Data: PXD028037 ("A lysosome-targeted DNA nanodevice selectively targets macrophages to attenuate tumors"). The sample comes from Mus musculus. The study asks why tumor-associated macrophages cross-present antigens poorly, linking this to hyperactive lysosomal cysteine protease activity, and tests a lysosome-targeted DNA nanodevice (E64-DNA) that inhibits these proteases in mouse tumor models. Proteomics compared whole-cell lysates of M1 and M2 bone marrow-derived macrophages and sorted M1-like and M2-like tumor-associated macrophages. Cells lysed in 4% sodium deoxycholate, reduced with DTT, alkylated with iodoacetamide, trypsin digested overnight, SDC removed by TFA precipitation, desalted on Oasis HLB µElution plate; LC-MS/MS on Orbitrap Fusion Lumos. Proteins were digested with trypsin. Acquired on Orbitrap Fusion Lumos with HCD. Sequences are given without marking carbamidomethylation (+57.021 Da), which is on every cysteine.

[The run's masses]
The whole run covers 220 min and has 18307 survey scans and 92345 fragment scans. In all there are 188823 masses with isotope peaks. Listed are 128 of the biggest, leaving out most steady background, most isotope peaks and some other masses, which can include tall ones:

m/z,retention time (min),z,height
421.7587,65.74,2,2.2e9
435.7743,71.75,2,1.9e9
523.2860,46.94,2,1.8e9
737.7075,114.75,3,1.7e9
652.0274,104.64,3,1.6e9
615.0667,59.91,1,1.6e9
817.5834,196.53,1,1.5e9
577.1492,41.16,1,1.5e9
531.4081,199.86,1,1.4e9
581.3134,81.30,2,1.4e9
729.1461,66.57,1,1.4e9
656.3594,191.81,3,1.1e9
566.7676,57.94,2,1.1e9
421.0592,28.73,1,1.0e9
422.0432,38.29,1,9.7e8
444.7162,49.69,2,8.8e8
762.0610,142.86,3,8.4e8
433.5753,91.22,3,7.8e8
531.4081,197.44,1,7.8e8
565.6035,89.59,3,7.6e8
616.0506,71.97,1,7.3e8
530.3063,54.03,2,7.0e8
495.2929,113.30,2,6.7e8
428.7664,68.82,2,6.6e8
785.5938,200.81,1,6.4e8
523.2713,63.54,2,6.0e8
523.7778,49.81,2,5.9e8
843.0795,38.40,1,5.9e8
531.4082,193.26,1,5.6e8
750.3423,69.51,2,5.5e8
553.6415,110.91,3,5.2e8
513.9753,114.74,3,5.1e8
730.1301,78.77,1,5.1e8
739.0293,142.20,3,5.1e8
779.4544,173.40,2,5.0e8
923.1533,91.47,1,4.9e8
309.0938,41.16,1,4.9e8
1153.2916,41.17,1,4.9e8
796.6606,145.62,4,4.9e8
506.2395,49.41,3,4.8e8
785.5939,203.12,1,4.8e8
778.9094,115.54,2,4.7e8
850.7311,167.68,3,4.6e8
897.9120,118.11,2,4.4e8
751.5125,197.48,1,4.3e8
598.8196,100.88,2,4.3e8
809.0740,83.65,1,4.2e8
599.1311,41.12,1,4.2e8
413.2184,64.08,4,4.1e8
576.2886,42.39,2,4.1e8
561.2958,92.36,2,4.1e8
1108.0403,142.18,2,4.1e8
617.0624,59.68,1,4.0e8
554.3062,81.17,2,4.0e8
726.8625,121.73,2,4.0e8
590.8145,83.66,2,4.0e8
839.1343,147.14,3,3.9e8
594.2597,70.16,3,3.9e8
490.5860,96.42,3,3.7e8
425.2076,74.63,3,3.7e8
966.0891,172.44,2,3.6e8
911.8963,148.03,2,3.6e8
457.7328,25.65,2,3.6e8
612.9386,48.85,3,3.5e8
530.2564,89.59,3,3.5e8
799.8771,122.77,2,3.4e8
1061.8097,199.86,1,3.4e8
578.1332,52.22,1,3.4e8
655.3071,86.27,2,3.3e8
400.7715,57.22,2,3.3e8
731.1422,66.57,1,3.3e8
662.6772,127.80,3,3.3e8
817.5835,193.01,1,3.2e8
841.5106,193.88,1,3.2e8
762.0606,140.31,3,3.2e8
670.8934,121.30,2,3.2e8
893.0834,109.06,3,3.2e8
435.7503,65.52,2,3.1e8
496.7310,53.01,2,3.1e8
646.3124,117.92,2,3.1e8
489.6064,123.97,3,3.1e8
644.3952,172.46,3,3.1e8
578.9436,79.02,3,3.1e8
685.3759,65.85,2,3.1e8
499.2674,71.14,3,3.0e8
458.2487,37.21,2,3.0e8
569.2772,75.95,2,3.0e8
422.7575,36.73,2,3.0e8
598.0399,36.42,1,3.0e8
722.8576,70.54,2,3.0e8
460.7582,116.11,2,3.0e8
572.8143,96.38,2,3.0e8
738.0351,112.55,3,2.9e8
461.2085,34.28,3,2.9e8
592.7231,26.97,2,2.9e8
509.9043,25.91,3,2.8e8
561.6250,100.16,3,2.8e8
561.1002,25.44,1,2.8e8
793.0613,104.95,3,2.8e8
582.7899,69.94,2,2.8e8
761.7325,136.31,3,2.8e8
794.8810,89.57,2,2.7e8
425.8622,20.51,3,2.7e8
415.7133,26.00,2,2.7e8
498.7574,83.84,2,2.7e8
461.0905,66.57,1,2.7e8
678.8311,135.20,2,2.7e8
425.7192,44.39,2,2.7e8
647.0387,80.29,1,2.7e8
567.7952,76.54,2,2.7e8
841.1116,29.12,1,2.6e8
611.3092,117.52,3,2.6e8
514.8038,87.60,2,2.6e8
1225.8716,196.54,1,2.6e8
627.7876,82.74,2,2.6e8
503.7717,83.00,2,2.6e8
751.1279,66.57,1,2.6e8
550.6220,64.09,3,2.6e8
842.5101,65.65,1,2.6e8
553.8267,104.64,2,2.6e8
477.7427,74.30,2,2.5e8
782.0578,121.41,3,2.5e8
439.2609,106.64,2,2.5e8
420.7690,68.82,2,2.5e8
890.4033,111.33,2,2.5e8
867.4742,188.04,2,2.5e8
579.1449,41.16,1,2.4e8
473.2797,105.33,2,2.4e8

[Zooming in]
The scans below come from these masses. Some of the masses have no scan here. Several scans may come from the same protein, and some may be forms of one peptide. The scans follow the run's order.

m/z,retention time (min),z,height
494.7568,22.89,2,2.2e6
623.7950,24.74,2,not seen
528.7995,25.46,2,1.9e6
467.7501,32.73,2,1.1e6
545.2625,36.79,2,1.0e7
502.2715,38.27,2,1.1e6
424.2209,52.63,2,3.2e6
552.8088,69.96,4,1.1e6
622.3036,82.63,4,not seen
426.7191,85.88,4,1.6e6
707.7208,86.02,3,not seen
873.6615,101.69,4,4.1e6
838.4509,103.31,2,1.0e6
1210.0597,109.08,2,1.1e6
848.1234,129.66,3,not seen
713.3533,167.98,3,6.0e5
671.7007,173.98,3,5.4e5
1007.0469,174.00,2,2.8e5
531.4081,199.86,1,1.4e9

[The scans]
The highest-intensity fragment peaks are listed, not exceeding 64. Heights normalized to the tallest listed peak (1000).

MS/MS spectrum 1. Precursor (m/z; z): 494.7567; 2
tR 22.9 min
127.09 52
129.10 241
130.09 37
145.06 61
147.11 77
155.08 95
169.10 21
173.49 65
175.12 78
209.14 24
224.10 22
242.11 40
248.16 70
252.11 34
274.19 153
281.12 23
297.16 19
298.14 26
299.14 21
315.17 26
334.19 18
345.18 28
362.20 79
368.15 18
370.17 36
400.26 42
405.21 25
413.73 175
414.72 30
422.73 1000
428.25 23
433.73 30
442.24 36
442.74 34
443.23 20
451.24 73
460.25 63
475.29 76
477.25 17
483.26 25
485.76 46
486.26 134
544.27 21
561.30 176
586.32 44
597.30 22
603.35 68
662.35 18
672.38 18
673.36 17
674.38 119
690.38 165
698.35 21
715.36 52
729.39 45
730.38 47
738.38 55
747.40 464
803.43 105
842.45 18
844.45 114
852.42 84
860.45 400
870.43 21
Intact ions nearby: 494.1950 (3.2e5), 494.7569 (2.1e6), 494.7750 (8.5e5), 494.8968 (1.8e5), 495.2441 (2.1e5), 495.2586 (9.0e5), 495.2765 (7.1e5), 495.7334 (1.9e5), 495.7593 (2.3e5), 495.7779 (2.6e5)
First choice: SGPGSQLNTK (prob. 99%)
Identified fragments: {"y1": 147.11, "y2": 248.16, "y3": 362.20, "y4": 475.29, "y5": 603.35, "y6": 690.38, "y7": 747.40, "y8": 844.45, "y8^2+": 422.73, "y9^2+": 451.24, "b2": 145.06, "b3": 242.11, "b4": 299.14, "y1-H2O": 129.10, "y1-NH3": 130.09, "y3-NH3": 345.18, "y5-NH3": 586.32, "y6-NH3": 673.36, "y7-H2O": 729.39, "y7-NH3": 730.38, "y8-H2O^2+": 413.73, "y9-H2O^2+": 442.24, "b3-H2O": 224.10, "b4-H2O": 281.12, "precursor-H2O^2+": 485.76, "int. GP-CO": 127.09, "int. GP": 155.08, "int. PGSQ": 370.17, "int. PGSQL": 483.26, "int. PGSQLN": 597.30}
Likely interfering peptide: KGEITGEVR/2 at m/z 494.77, with y1 175.12, y2 274.19, b3 315.17, b4 428.25, y4 460.25, y5 561.30, y6 674.38, b7 715.36, y7 803.43, y8 860.45

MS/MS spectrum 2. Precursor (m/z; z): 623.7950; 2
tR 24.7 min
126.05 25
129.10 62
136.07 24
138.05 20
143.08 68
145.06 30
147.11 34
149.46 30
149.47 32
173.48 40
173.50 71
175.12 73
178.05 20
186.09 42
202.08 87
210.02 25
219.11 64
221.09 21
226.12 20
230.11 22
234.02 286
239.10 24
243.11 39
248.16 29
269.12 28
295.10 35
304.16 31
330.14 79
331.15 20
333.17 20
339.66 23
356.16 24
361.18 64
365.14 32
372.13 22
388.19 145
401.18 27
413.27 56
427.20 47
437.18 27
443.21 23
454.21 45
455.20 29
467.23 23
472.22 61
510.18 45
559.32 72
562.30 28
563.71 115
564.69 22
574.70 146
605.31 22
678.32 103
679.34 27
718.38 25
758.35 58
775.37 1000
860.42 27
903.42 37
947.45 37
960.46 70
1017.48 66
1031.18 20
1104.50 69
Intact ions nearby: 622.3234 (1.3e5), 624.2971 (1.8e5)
First choice: AASGGQPPNYER (prob. 99%)
Identified fragments: {"y1": 175.12, "y2": 304.16, "y3": 467.23, "y5": 678.32, "y6": 775.37, "y6^2+": 388.19, "y7": 903.42, "y8": 960.46, "y9": 1017.48, "y10": 1104.50, "b2": 143.08, "b3": 230.11, "b6": 472.22, "y6-NH3": 758.35, "y7-H2O^2+": 443.21, "b4-H2O": 269.12, "b6-H2O": 454.21, "int. SG": 145.06, "int. GQ": 186.09, "int. SGG": 202.08, "int. QP": 226.12, "int. GGQ": 243.11, "int. SGGQ": 330.14, "immonium Y": 136.07}

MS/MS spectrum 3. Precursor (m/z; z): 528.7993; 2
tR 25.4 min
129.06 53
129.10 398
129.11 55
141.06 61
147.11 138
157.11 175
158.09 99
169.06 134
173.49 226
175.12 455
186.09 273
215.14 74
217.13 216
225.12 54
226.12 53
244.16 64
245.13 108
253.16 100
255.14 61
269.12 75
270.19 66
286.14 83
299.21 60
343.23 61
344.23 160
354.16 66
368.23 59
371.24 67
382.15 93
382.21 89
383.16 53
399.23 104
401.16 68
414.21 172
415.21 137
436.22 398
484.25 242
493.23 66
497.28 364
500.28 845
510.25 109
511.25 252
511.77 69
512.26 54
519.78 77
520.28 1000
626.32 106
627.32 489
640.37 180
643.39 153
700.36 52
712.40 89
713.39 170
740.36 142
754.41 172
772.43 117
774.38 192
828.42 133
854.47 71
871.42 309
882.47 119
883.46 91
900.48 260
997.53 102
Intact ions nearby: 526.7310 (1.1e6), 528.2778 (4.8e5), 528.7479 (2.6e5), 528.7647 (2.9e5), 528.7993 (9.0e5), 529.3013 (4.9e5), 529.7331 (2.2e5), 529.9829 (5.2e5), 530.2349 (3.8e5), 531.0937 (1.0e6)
First choice: RQELLNQR (prob. 95%)
Identified fragments: {"y1": 175.12, "y5": 643.39, "y6": 772.43, "y7": 900.48, "b3": 414.21, "b5": 640.37, "b6": 754.41, "b7": 882.47, "y1-H2O": 157.11, "y1-NH3": 158.09, "y2-NH3": 286.14, "y7-NH3": 883.46, "b4-H2O^2+": 255.14, "a1": 129.11, "a7": 854.47, "precursor-H2O^2+": 519.78, "precursor-NH3^2+": 520.28}

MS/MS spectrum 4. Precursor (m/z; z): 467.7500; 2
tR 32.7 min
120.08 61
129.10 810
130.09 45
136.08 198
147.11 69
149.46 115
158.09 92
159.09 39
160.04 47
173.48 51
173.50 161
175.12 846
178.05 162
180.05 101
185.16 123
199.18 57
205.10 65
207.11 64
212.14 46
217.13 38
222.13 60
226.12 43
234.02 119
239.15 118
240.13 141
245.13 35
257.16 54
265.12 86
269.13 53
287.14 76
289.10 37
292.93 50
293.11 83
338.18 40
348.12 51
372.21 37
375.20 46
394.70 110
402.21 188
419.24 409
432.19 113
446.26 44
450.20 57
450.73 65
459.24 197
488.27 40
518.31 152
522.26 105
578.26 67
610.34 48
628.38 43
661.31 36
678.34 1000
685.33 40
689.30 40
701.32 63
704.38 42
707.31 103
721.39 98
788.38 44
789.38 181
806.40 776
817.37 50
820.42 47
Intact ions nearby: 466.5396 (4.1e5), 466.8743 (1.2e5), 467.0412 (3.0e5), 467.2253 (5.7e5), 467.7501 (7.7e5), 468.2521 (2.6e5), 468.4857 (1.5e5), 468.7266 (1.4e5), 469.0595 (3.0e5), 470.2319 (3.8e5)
First choice: KQCVPFR (prob. 99%)
Identified fragments: {"y1": 175.12, "y3": 419.24, "y4": 518.31, "y5": 678.34, "y6": 806.40, "b2": 257.16, "y1-NH3": 158.09, "y3-NH3": 402.21, "y5-NH3": 661.31, "y6-NH3": 789.38, "b2-H2O": 239.15, "b2-NH3": 240.13, "precursor-NH3^2+": 459.24, "int. PF-CO": 217.13, "int. PF": 245.13, "int. QC": 289.10, "immonium F": 120.08}

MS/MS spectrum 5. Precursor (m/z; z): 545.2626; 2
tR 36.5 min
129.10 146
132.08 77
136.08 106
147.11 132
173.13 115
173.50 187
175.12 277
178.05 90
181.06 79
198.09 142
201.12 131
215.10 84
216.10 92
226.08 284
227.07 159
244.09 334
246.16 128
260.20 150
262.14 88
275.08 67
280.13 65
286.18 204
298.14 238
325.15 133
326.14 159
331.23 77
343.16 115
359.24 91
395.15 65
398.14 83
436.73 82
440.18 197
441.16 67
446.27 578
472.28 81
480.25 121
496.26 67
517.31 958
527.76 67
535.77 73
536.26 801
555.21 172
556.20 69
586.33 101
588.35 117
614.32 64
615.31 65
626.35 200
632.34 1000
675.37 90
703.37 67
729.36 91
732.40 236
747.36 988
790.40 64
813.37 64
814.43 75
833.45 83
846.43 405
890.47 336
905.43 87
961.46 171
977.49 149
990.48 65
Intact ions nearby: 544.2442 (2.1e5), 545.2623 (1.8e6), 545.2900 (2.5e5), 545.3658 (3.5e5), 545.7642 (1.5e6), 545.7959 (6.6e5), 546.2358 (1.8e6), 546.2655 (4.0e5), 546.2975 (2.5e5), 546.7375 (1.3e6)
First choice: NEVDDDVKR (prob. 75%)
Identified fragments: {"y1": 175.12, "y4": 517.31, "y5": 632.34, "y6": 747.36, "y7": 846.43, "b2": 244.09, "b3": 343.16, "y5-H2O": 614.32, "y5-NH3": 615.31, "y6-H2O": 729.36, "b2-H2O": 226.08, "b2-NH3": 227.07, "b3-H2O": 325.15, "b3-NH3": 326.14, "b4-H2O": 440.18, "b4-NH3": 441.16, "b5-H2O": 555.21, "a2": 216.10, "precursor-H2O^2+": 536.26, "int. VD": 215.10}
Likely interfering peptide: LSGTGSAGATIR/2 at m/z 545.80, with b2 201.12, y6 588.35, y8 732.40, y9 833.45, y10 890.47

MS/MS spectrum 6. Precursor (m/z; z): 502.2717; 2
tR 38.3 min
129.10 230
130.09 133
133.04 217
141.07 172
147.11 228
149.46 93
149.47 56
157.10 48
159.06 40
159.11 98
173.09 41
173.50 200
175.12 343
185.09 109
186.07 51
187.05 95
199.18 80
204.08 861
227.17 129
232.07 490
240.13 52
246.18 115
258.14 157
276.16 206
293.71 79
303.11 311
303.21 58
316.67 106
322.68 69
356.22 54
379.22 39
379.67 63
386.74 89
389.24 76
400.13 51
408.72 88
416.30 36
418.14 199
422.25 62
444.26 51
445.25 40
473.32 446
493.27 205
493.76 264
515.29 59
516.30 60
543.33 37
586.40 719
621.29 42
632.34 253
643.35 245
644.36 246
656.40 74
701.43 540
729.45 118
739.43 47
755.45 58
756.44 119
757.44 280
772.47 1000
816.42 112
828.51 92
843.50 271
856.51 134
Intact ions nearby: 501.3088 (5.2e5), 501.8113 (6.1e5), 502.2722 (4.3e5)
First choice: CAADLGLKR (prob. 99%)
Identified fragments: {"y1": 175.12, "y2": 303.21, "y3": 416.30, "y4": 473.32, "y5": 586.40, "y5^2+": 293.71, "y6": 701.43, "y7": 772.47, "y7^2+": 386.74, "y8": 843.50, "y8^2+": 422.25, "b2": 232.07, "b3": 303.11, "b4": 418.14, "b4-H2O": 400.13, "a1": 133.04, "a2": 204.08, "precursor-H2O^2+": 493.27, "precursor-NH3^2+": 493.76}

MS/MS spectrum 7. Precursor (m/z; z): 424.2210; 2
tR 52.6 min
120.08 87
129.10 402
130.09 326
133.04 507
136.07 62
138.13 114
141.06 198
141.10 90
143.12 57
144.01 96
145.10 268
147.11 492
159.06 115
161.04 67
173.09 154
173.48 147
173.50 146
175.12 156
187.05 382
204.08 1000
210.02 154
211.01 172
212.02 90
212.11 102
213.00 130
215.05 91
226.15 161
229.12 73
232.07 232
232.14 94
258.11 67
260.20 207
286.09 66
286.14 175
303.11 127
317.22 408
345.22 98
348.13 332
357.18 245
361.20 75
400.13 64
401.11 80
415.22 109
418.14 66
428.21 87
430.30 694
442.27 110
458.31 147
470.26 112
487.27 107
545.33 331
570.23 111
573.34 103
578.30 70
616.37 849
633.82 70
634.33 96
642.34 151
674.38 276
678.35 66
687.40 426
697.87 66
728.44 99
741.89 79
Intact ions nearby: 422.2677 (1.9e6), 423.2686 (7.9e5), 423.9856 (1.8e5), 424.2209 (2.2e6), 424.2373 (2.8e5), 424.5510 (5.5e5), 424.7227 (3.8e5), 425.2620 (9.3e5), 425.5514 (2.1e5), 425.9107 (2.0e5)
Against scan 6, the neutral mass is about 156.10 Da lighter. The peaks in common include scan 6's b2, b3 and b4. Shifted by that mass: that scan's y2 to 147.11 (y1 here), y3 to 260.20 (y2 here), y4 to 317.22 (y3 here), y5 to 430.30 (y4 here), y6 to 545.33 (y5 here).
First choice: CAADLGLK (prob. 99%)
Identified fragments: {"y1": 147.11, "y2": 260.20, "y3": 317.22, "y4": 430.30, "y5": 545.33, "y6": 616.37, "y7": 687.40, "b2": 232.07, "b3": 303.11, "b4": 418.14, "y1-H2O": 129.10, "y1-NH3": 130.09, "b4-H2O": 400.13, "b6-H2O": 570.23, "a1": 133.04, "a2": 204.08, "precursor-H2O^2+": 415.22, "int. DL": 229.12, "int. AAD": 258.11, "int. DLG": 286.14, "int. ADLG": 357.18}

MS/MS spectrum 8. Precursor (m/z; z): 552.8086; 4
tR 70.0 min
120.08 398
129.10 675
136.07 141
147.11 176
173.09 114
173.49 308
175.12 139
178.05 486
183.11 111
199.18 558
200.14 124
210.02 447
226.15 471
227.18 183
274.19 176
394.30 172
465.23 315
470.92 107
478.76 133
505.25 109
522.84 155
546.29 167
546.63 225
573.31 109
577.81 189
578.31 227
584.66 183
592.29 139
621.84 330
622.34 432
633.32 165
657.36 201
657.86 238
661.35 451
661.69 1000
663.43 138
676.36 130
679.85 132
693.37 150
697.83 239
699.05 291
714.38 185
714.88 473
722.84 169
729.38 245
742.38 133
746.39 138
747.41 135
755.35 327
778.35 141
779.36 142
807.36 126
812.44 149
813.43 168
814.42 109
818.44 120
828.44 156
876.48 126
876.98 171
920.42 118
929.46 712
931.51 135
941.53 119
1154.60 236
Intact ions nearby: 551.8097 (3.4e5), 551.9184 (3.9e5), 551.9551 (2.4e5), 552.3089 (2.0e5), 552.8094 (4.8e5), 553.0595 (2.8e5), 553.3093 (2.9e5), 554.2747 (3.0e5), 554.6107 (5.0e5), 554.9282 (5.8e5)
First choice: ILTEKEQIVPKPEEEVAQK (prob. 85%)
Identified fragments: {"y1": 147.11, "y8": 929.46, "y8^2+": 465.23, "y10": 1154.60, "y10^2+": 577.81, "y14^2+": 812.44, "y15^2+": 876.48, "y15^3+": 584.66, "y17^3+": 661.35, "y18^3+": 699.05, "b2": 227.18, "y1-H2O": 129.10, "a2": 199.18, "y10^2+ isotope": 578.31, "y17^3+ isotope": 661.69, "y15^2+ isotope": 876.98}

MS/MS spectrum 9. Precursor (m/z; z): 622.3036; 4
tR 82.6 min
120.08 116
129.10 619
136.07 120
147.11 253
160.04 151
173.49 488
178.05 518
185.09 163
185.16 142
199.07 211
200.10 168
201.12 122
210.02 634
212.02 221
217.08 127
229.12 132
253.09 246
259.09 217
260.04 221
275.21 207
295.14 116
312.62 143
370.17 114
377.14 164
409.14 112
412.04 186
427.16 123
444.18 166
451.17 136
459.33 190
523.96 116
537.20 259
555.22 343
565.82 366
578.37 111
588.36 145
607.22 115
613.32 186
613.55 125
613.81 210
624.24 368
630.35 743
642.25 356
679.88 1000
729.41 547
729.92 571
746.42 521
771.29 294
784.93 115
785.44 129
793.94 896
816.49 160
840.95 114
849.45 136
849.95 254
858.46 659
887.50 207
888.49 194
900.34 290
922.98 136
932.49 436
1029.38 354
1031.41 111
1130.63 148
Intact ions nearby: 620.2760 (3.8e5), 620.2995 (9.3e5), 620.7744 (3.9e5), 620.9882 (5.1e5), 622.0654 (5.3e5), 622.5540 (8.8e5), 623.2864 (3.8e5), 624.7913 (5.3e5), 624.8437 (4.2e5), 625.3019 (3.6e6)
First choice: DHSSQSEEEVVEGEKEVEALKK (prob. 99%)
Identified fragments: {"y1": 147.11, "y2": 275.21, "y4": 459.33, "y7": 816.49, "y10": 1130.63, "y10^2+": 565.82, "y11^2+": 630.35, "y12^2+": 679.88, "y13^2+": 729.41, "y14^2+": 793.94, "y15^2+": 858.46, "y16^2+": 922.98, "b2": 253.09, "b4": 427.16, "b5": 555.22, "b6": 642.25, "b7": 771.29, "b8": 900.34, "b9": 1029.38, "y1-H2O": 129.10, "y14-H2O^2+": 784.93, "y15-H2O^2+": 849.45, "y15-NH3^2+": 849.95, "b4-H2O": 409.14, "b5-H2O": 537.20, "b6-H2O": 624.24, "b6-H2O^2+": 312.62, "b7-H2O^2+": 377.14, "int. SE-H2O": 199.07, "int. EV-CO": 201.12, "int. SE": 217.08, "int. EV": 229.12, "int. EE": 259.09, "y13^2+ isotope": 729.92}

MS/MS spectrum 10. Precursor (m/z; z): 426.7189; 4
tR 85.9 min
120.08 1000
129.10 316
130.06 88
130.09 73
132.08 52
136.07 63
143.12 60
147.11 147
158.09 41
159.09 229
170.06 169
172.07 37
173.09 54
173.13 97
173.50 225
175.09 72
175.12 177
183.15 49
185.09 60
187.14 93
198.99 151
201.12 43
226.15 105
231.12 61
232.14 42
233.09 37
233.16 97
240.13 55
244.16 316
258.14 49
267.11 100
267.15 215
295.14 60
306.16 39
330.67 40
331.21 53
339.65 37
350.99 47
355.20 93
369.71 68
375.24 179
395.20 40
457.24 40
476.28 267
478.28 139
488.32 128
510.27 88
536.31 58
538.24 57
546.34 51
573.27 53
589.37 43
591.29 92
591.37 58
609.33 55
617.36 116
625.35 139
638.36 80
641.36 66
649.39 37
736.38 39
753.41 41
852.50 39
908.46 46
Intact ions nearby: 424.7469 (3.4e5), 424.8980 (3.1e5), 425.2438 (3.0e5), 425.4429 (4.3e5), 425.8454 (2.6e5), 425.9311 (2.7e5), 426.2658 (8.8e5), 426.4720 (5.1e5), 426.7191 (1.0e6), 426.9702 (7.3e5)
First choice: FFWGNAETLKHEPK (prob. 99%)
Identified fragments: {"y1": 147.11, "y2": 244.16, "y4": 510.27, "y5": 638.36, "y7": 852.50, "b2": 295.14, "b4": 538.24, "y1-H2O": 129.10, "y1-NH3": 130.09, "y2-H2O": 226.15, "y3-H2O": 355.20, "a2": 267.15, "int. KHE": 395.20, "immonium F": 120.08, "immonium W": 159.09}

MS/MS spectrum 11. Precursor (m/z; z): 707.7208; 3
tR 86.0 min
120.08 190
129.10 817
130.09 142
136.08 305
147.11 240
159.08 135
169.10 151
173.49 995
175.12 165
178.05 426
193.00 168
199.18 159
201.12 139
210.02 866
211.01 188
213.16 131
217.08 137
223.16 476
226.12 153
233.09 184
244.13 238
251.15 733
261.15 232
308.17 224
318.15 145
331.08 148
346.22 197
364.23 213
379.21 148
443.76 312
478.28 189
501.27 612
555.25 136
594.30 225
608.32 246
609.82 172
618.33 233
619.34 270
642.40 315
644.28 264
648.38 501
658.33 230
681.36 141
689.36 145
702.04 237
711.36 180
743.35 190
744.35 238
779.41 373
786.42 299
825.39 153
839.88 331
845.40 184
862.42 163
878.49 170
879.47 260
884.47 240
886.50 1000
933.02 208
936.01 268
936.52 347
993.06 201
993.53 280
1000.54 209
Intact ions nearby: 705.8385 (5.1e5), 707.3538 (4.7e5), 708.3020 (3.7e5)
First choice: HLIGQVMVDKNPGITSAVNK (prob. 99%)
Identified fragments: {"y1": 147.11, "y2": 261.15, "y6": 619.34, "y9": 886.50, "y9^2+": 443.76, "y10": 1000.54, "y17^2+": 879.47, "y18^2+": 936.01, "b2": 251.15, "b3": 364.23, "b6": 648.38, "b8": 878.49, "b11^2+": 618.33, "y1-H2O": 129.10, "y1-NH3": 130.09, "y2-NH3": 244.13, "y5-NH3": 501.27, "b3-H2O": 346.22, "b11-NH3^2+": 609.82, "a2": 223.16, "precursor-NH3^3+": 702.04, "int. SA": 159.08, "y18^2+ isotope": 936.52}

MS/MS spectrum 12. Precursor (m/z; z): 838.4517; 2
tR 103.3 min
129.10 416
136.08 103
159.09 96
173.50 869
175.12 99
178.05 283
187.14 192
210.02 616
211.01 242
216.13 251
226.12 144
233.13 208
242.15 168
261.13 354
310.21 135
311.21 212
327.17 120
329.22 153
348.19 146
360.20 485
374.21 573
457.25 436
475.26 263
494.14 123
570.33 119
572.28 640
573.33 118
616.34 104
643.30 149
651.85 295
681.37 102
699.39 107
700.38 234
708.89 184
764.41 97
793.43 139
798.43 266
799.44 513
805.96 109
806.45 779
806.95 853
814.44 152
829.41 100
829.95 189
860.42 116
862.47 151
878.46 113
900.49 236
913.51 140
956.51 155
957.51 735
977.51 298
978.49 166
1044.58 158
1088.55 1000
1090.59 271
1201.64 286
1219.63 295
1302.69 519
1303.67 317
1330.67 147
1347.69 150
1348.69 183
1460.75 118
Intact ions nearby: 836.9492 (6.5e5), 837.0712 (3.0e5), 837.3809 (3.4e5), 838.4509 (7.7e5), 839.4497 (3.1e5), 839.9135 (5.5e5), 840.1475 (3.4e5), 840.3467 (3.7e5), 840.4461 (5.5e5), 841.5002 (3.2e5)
First choice: SKLQEIDVFNNQLK (prob. 99%)
Identified fragments: {"y5": 616.34, "y7": 862.47, "y8": 977.51, "y9": 1090.59, "y10": 1219.63, "y11": 1347.69, "y12": 1460.75, "b2": 216.13, "b3": 329.22, "b6": 699.39, "b7": 814.44, "b8": 913.51, "b8^2+": 457.25, "y1-H2O": 129.10, "y10-H2O": 1201.64, "y11-NH3": 1330.67, "b3-H2O": 311.21, "precursor-NH3^2+": 829.95, "y11 isotope": 1348.69}

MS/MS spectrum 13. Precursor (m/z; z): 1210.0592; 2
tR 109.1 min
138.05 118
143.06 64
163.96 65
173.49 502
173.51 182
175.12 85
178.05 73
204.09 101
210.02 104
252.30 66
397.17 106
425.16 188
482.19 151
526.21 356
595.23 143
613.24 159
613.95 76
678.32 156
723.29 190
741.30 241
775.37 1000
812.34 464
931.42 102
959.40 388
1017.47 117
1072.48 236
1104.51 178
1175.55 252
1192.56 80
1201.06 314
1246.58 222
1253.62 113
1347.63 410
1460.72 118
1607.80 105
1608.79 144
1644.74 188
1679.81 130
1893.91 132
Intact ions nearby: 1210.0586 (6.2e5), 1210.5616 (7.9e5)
Relative to scan 2, the neutral mass is about 1172.53 Da heavier. Shared peaks include that scan's y1, y5, y6, y9 and y10. Moved by the same mass: scan 2's b6 to 1644.74 (b16 here).
First choice: (ac)-MNHTSQAFITAASGGQPPNYER (prob. 99%)
Identified fragments: {"y1": 175.12, "y5": 678.32, "y6": 775.37, "y9": 1017.47, "y10": 1104.51, "y11": 1175.55, "y12": 1246.58, "y13": 1347.63, "y14": 1460.72, "y15": 1607.80, "y18": 1893.91, "b3": 425.16, "b4": 526.21, "b5": 613.24, "b6": 741.30, "b7": 812.34, "b8": 959.40, "b9": 1072.48, "b16": 1644.74, "b5-H2O": 595.23, "b6-H2O": 723.29, "a3": 397.17, "precursor-H2O^2+": 1201.06, "y15 isotope": 1608.79}

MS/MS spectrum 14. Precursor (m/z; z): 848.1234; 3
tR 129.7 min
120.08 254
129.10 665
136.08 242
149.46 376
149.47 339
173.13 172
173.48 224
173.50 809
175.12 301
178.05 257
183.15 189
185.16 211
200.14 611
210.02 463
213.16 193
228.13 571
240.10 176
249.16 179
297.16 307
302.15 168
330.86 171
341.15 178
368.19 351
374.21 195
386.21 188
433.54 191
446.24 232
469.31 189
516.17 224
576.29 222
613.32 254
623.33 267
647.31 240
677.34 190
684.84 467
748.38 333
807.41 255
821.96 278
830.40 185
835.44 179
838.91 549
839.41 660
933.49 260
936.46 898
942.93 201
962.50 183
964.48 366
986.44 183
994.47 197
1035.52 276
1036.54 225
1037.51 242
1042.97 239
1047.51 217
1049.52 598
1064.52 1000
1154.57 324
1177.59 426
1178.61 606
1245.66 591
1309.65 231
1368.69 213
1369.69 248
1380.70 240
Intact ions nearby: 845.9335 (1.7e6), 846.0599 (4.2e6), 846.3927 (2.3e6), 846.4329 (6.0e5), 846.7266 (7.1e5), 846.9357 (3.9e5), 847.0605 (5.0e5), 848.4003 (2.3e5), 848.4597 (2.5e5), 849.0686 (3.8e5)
First choice: AKHDQQFLSLKPIAGFITGDQAR as its M+1 isotope (prob. 90%)
Identified fragments: {"y1": 175.12, "y3": 374.21, "y6": 647.31, "y9": 964.48, "y10": 1035.52, "y12": 1245.66, "y12^2+": 623.33, "b2": 200.14, "b9-H2O": 1037.51, "b10-NH3^2+": 576.29, "immonium F": 120.08}

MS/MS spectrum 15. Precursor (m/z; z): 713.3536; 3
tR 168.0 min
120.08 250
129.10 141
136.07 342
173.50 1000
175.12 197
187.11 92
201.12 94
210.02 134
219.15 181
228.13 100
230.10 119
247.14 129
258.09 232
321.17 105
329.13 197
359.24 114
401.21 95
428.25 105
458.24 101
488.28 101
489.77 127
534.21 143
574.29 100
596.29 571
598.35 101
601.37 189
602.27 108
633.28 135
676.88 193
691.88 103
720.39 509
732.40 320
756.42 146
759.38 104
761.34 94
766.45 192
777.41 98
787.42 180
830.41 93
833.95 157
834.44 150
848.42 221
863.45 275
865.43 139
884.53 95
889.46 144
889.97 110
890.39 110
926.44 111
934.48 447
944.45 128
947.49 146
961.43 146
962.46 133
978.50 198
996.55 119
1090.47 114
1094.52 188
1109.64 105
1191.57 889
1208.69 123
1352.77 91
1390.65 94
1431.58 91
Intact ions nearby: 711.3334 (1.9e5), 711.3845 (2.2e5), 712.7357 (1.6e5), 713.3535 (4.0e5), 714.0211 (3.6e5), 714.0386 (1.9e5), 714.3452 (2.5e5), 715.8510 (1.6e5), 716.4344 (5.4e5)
First choice: VFVGATDSAVPCAMMLELAR (prob. 99%)
Identified fragments: {"y1": 175.12, "y3": 359.24, "y4": 488.28, "y5": 601.37, "y6": 732.40, "y7": 863.45, "y8": 934.48, "y9": 1094.52, "y10": 1191.57, "y10^2+": 596.29, "b2": 247.14, "b9": 848.42, "b10": 947.49, "b8-H2O": 759.38, "b9-H2O": 830.41, "a2": 219.15, "int. VGA": 228.13, "int. PCA": 329.13, "immonium F": 120.08}

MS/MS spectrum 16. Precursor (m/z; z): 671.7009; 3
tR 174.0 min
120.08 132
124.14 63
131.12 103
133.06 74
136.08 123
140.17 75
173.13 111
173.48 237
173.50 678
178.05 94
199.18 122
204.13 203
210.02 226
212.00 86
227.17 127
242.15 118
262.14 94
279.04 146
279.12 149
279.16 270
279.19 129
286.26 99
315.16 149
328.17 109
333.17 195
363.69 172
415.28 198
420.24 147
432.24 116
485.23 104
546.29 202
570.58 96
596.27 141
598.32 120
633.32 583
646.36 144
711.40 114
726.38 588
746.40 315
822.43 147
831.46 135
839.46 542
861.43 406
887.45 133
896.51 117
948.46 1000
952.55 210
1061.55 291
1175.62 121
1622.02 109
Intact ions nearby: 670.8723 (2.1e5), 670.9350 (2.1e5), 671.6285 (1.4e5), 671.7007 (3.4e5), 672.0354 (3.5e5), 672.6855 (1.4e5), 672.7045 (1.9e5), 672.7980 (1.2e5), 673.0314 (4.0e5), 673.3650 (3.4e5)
First choice: LQN(deam)GLQALLISDLSNVEGK (prob. 95%)
Identified fragments: {"y2": 204.13, "y3": 333.17, "y4": 432.24, "y5": 546.29, "y6": 633.32, "y7": 746.40, "y8": 861.43, "y9": 948.46, "y10": 1061.55, "b2": 242.15, "b7": 726.38, "b8": 839.46, "b9": 952.55, "y3-H2O": 315.16, "b8-NH3": 822.43, "int. LL-CO": 199.18, "int. LL": 227.17}

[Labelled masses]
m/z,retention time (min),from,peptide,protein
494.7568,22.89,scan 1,SGPGSQLNTK,Itsn1
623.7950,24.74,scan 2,AASGGQPPNYER,Ifitm3
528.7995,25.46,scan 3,RQELLNQR,Itsn1
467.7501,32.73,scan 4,KQCVPFR,Rpl17
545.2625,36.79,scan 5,NEVDDDVKR (uncertain),-
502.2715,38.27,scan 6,CAADLGLKR,Hint1
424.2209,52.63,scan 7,CAADLGLK,Hint1
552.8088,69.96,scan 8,ILTEKEQIVPKPEEEVAQK,Rpl17
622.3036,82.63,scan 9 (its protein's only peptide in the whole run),DHSSQSEEEVVEGEKEVEALKK,Bnip3l (rests on one peptide)
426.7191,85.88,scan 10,FFWGNAETLKHEPK,Nrdc
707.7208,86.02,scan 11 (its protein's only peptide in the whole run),HLIGQVMVDKNPGITSAVNK,Trmt5 (rests on one peptide)
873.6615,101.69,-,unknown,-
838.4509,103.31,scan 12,SKLQEIDVFNNQLK,Itsn1
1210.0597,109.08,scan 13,(ac)-MNHTSQAFITAASGGQPPNYER,Ifitm3
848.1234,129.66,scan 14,AKHDQQFLSLKPIAGFITGDQAR as its M+1 isotope,Itsn1
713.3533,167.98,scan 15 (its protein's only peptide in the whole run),VFVGATDSAVPCAMMLELAR,Qpct (rests on one peptide)
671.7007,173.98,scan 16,LQN(deam)GLQALLISDLSNVEGK,Nrdc
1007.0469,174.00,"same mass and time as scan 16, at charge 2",LQN(deam)GLQALLISDLSNVEGK,Nrdc
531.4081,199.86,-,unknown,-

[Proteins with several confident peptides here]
- Scans 1, 3, 12 and 14: 4 peptides of Intersectin-1 (Itsn1, Q9Z0R4). These scans cover residues 23-45, 188-197, 453-460 and 594-607 of its 1714 residues.
- Scans 2 and 13: 2 peptides of Interferon-induced transmembrane protein 3 (Ifitm3, Q9CQW9). These scans cover residues 1-22 of its 137 residues.
- Scans 4 and 8: 2 peptides of Large ribosomal subunit protein uL22 (Rpl17, Q9CPR4). These scans cover residues 55-61 and 149-167 of its 184 residues.
- Scans 6 and 7: 2 peptides of Adenosine 5'-monophosphoramidase HINT1 (Hint1, P70349). These scans cover residues 84-92 of its 126 residues.
- Scans 10 and 16: 2 peptides of Nardilysin (Nrdc, Q8BHG1). These scans cover residues 115-133 and 354-367 of its 1161 residues.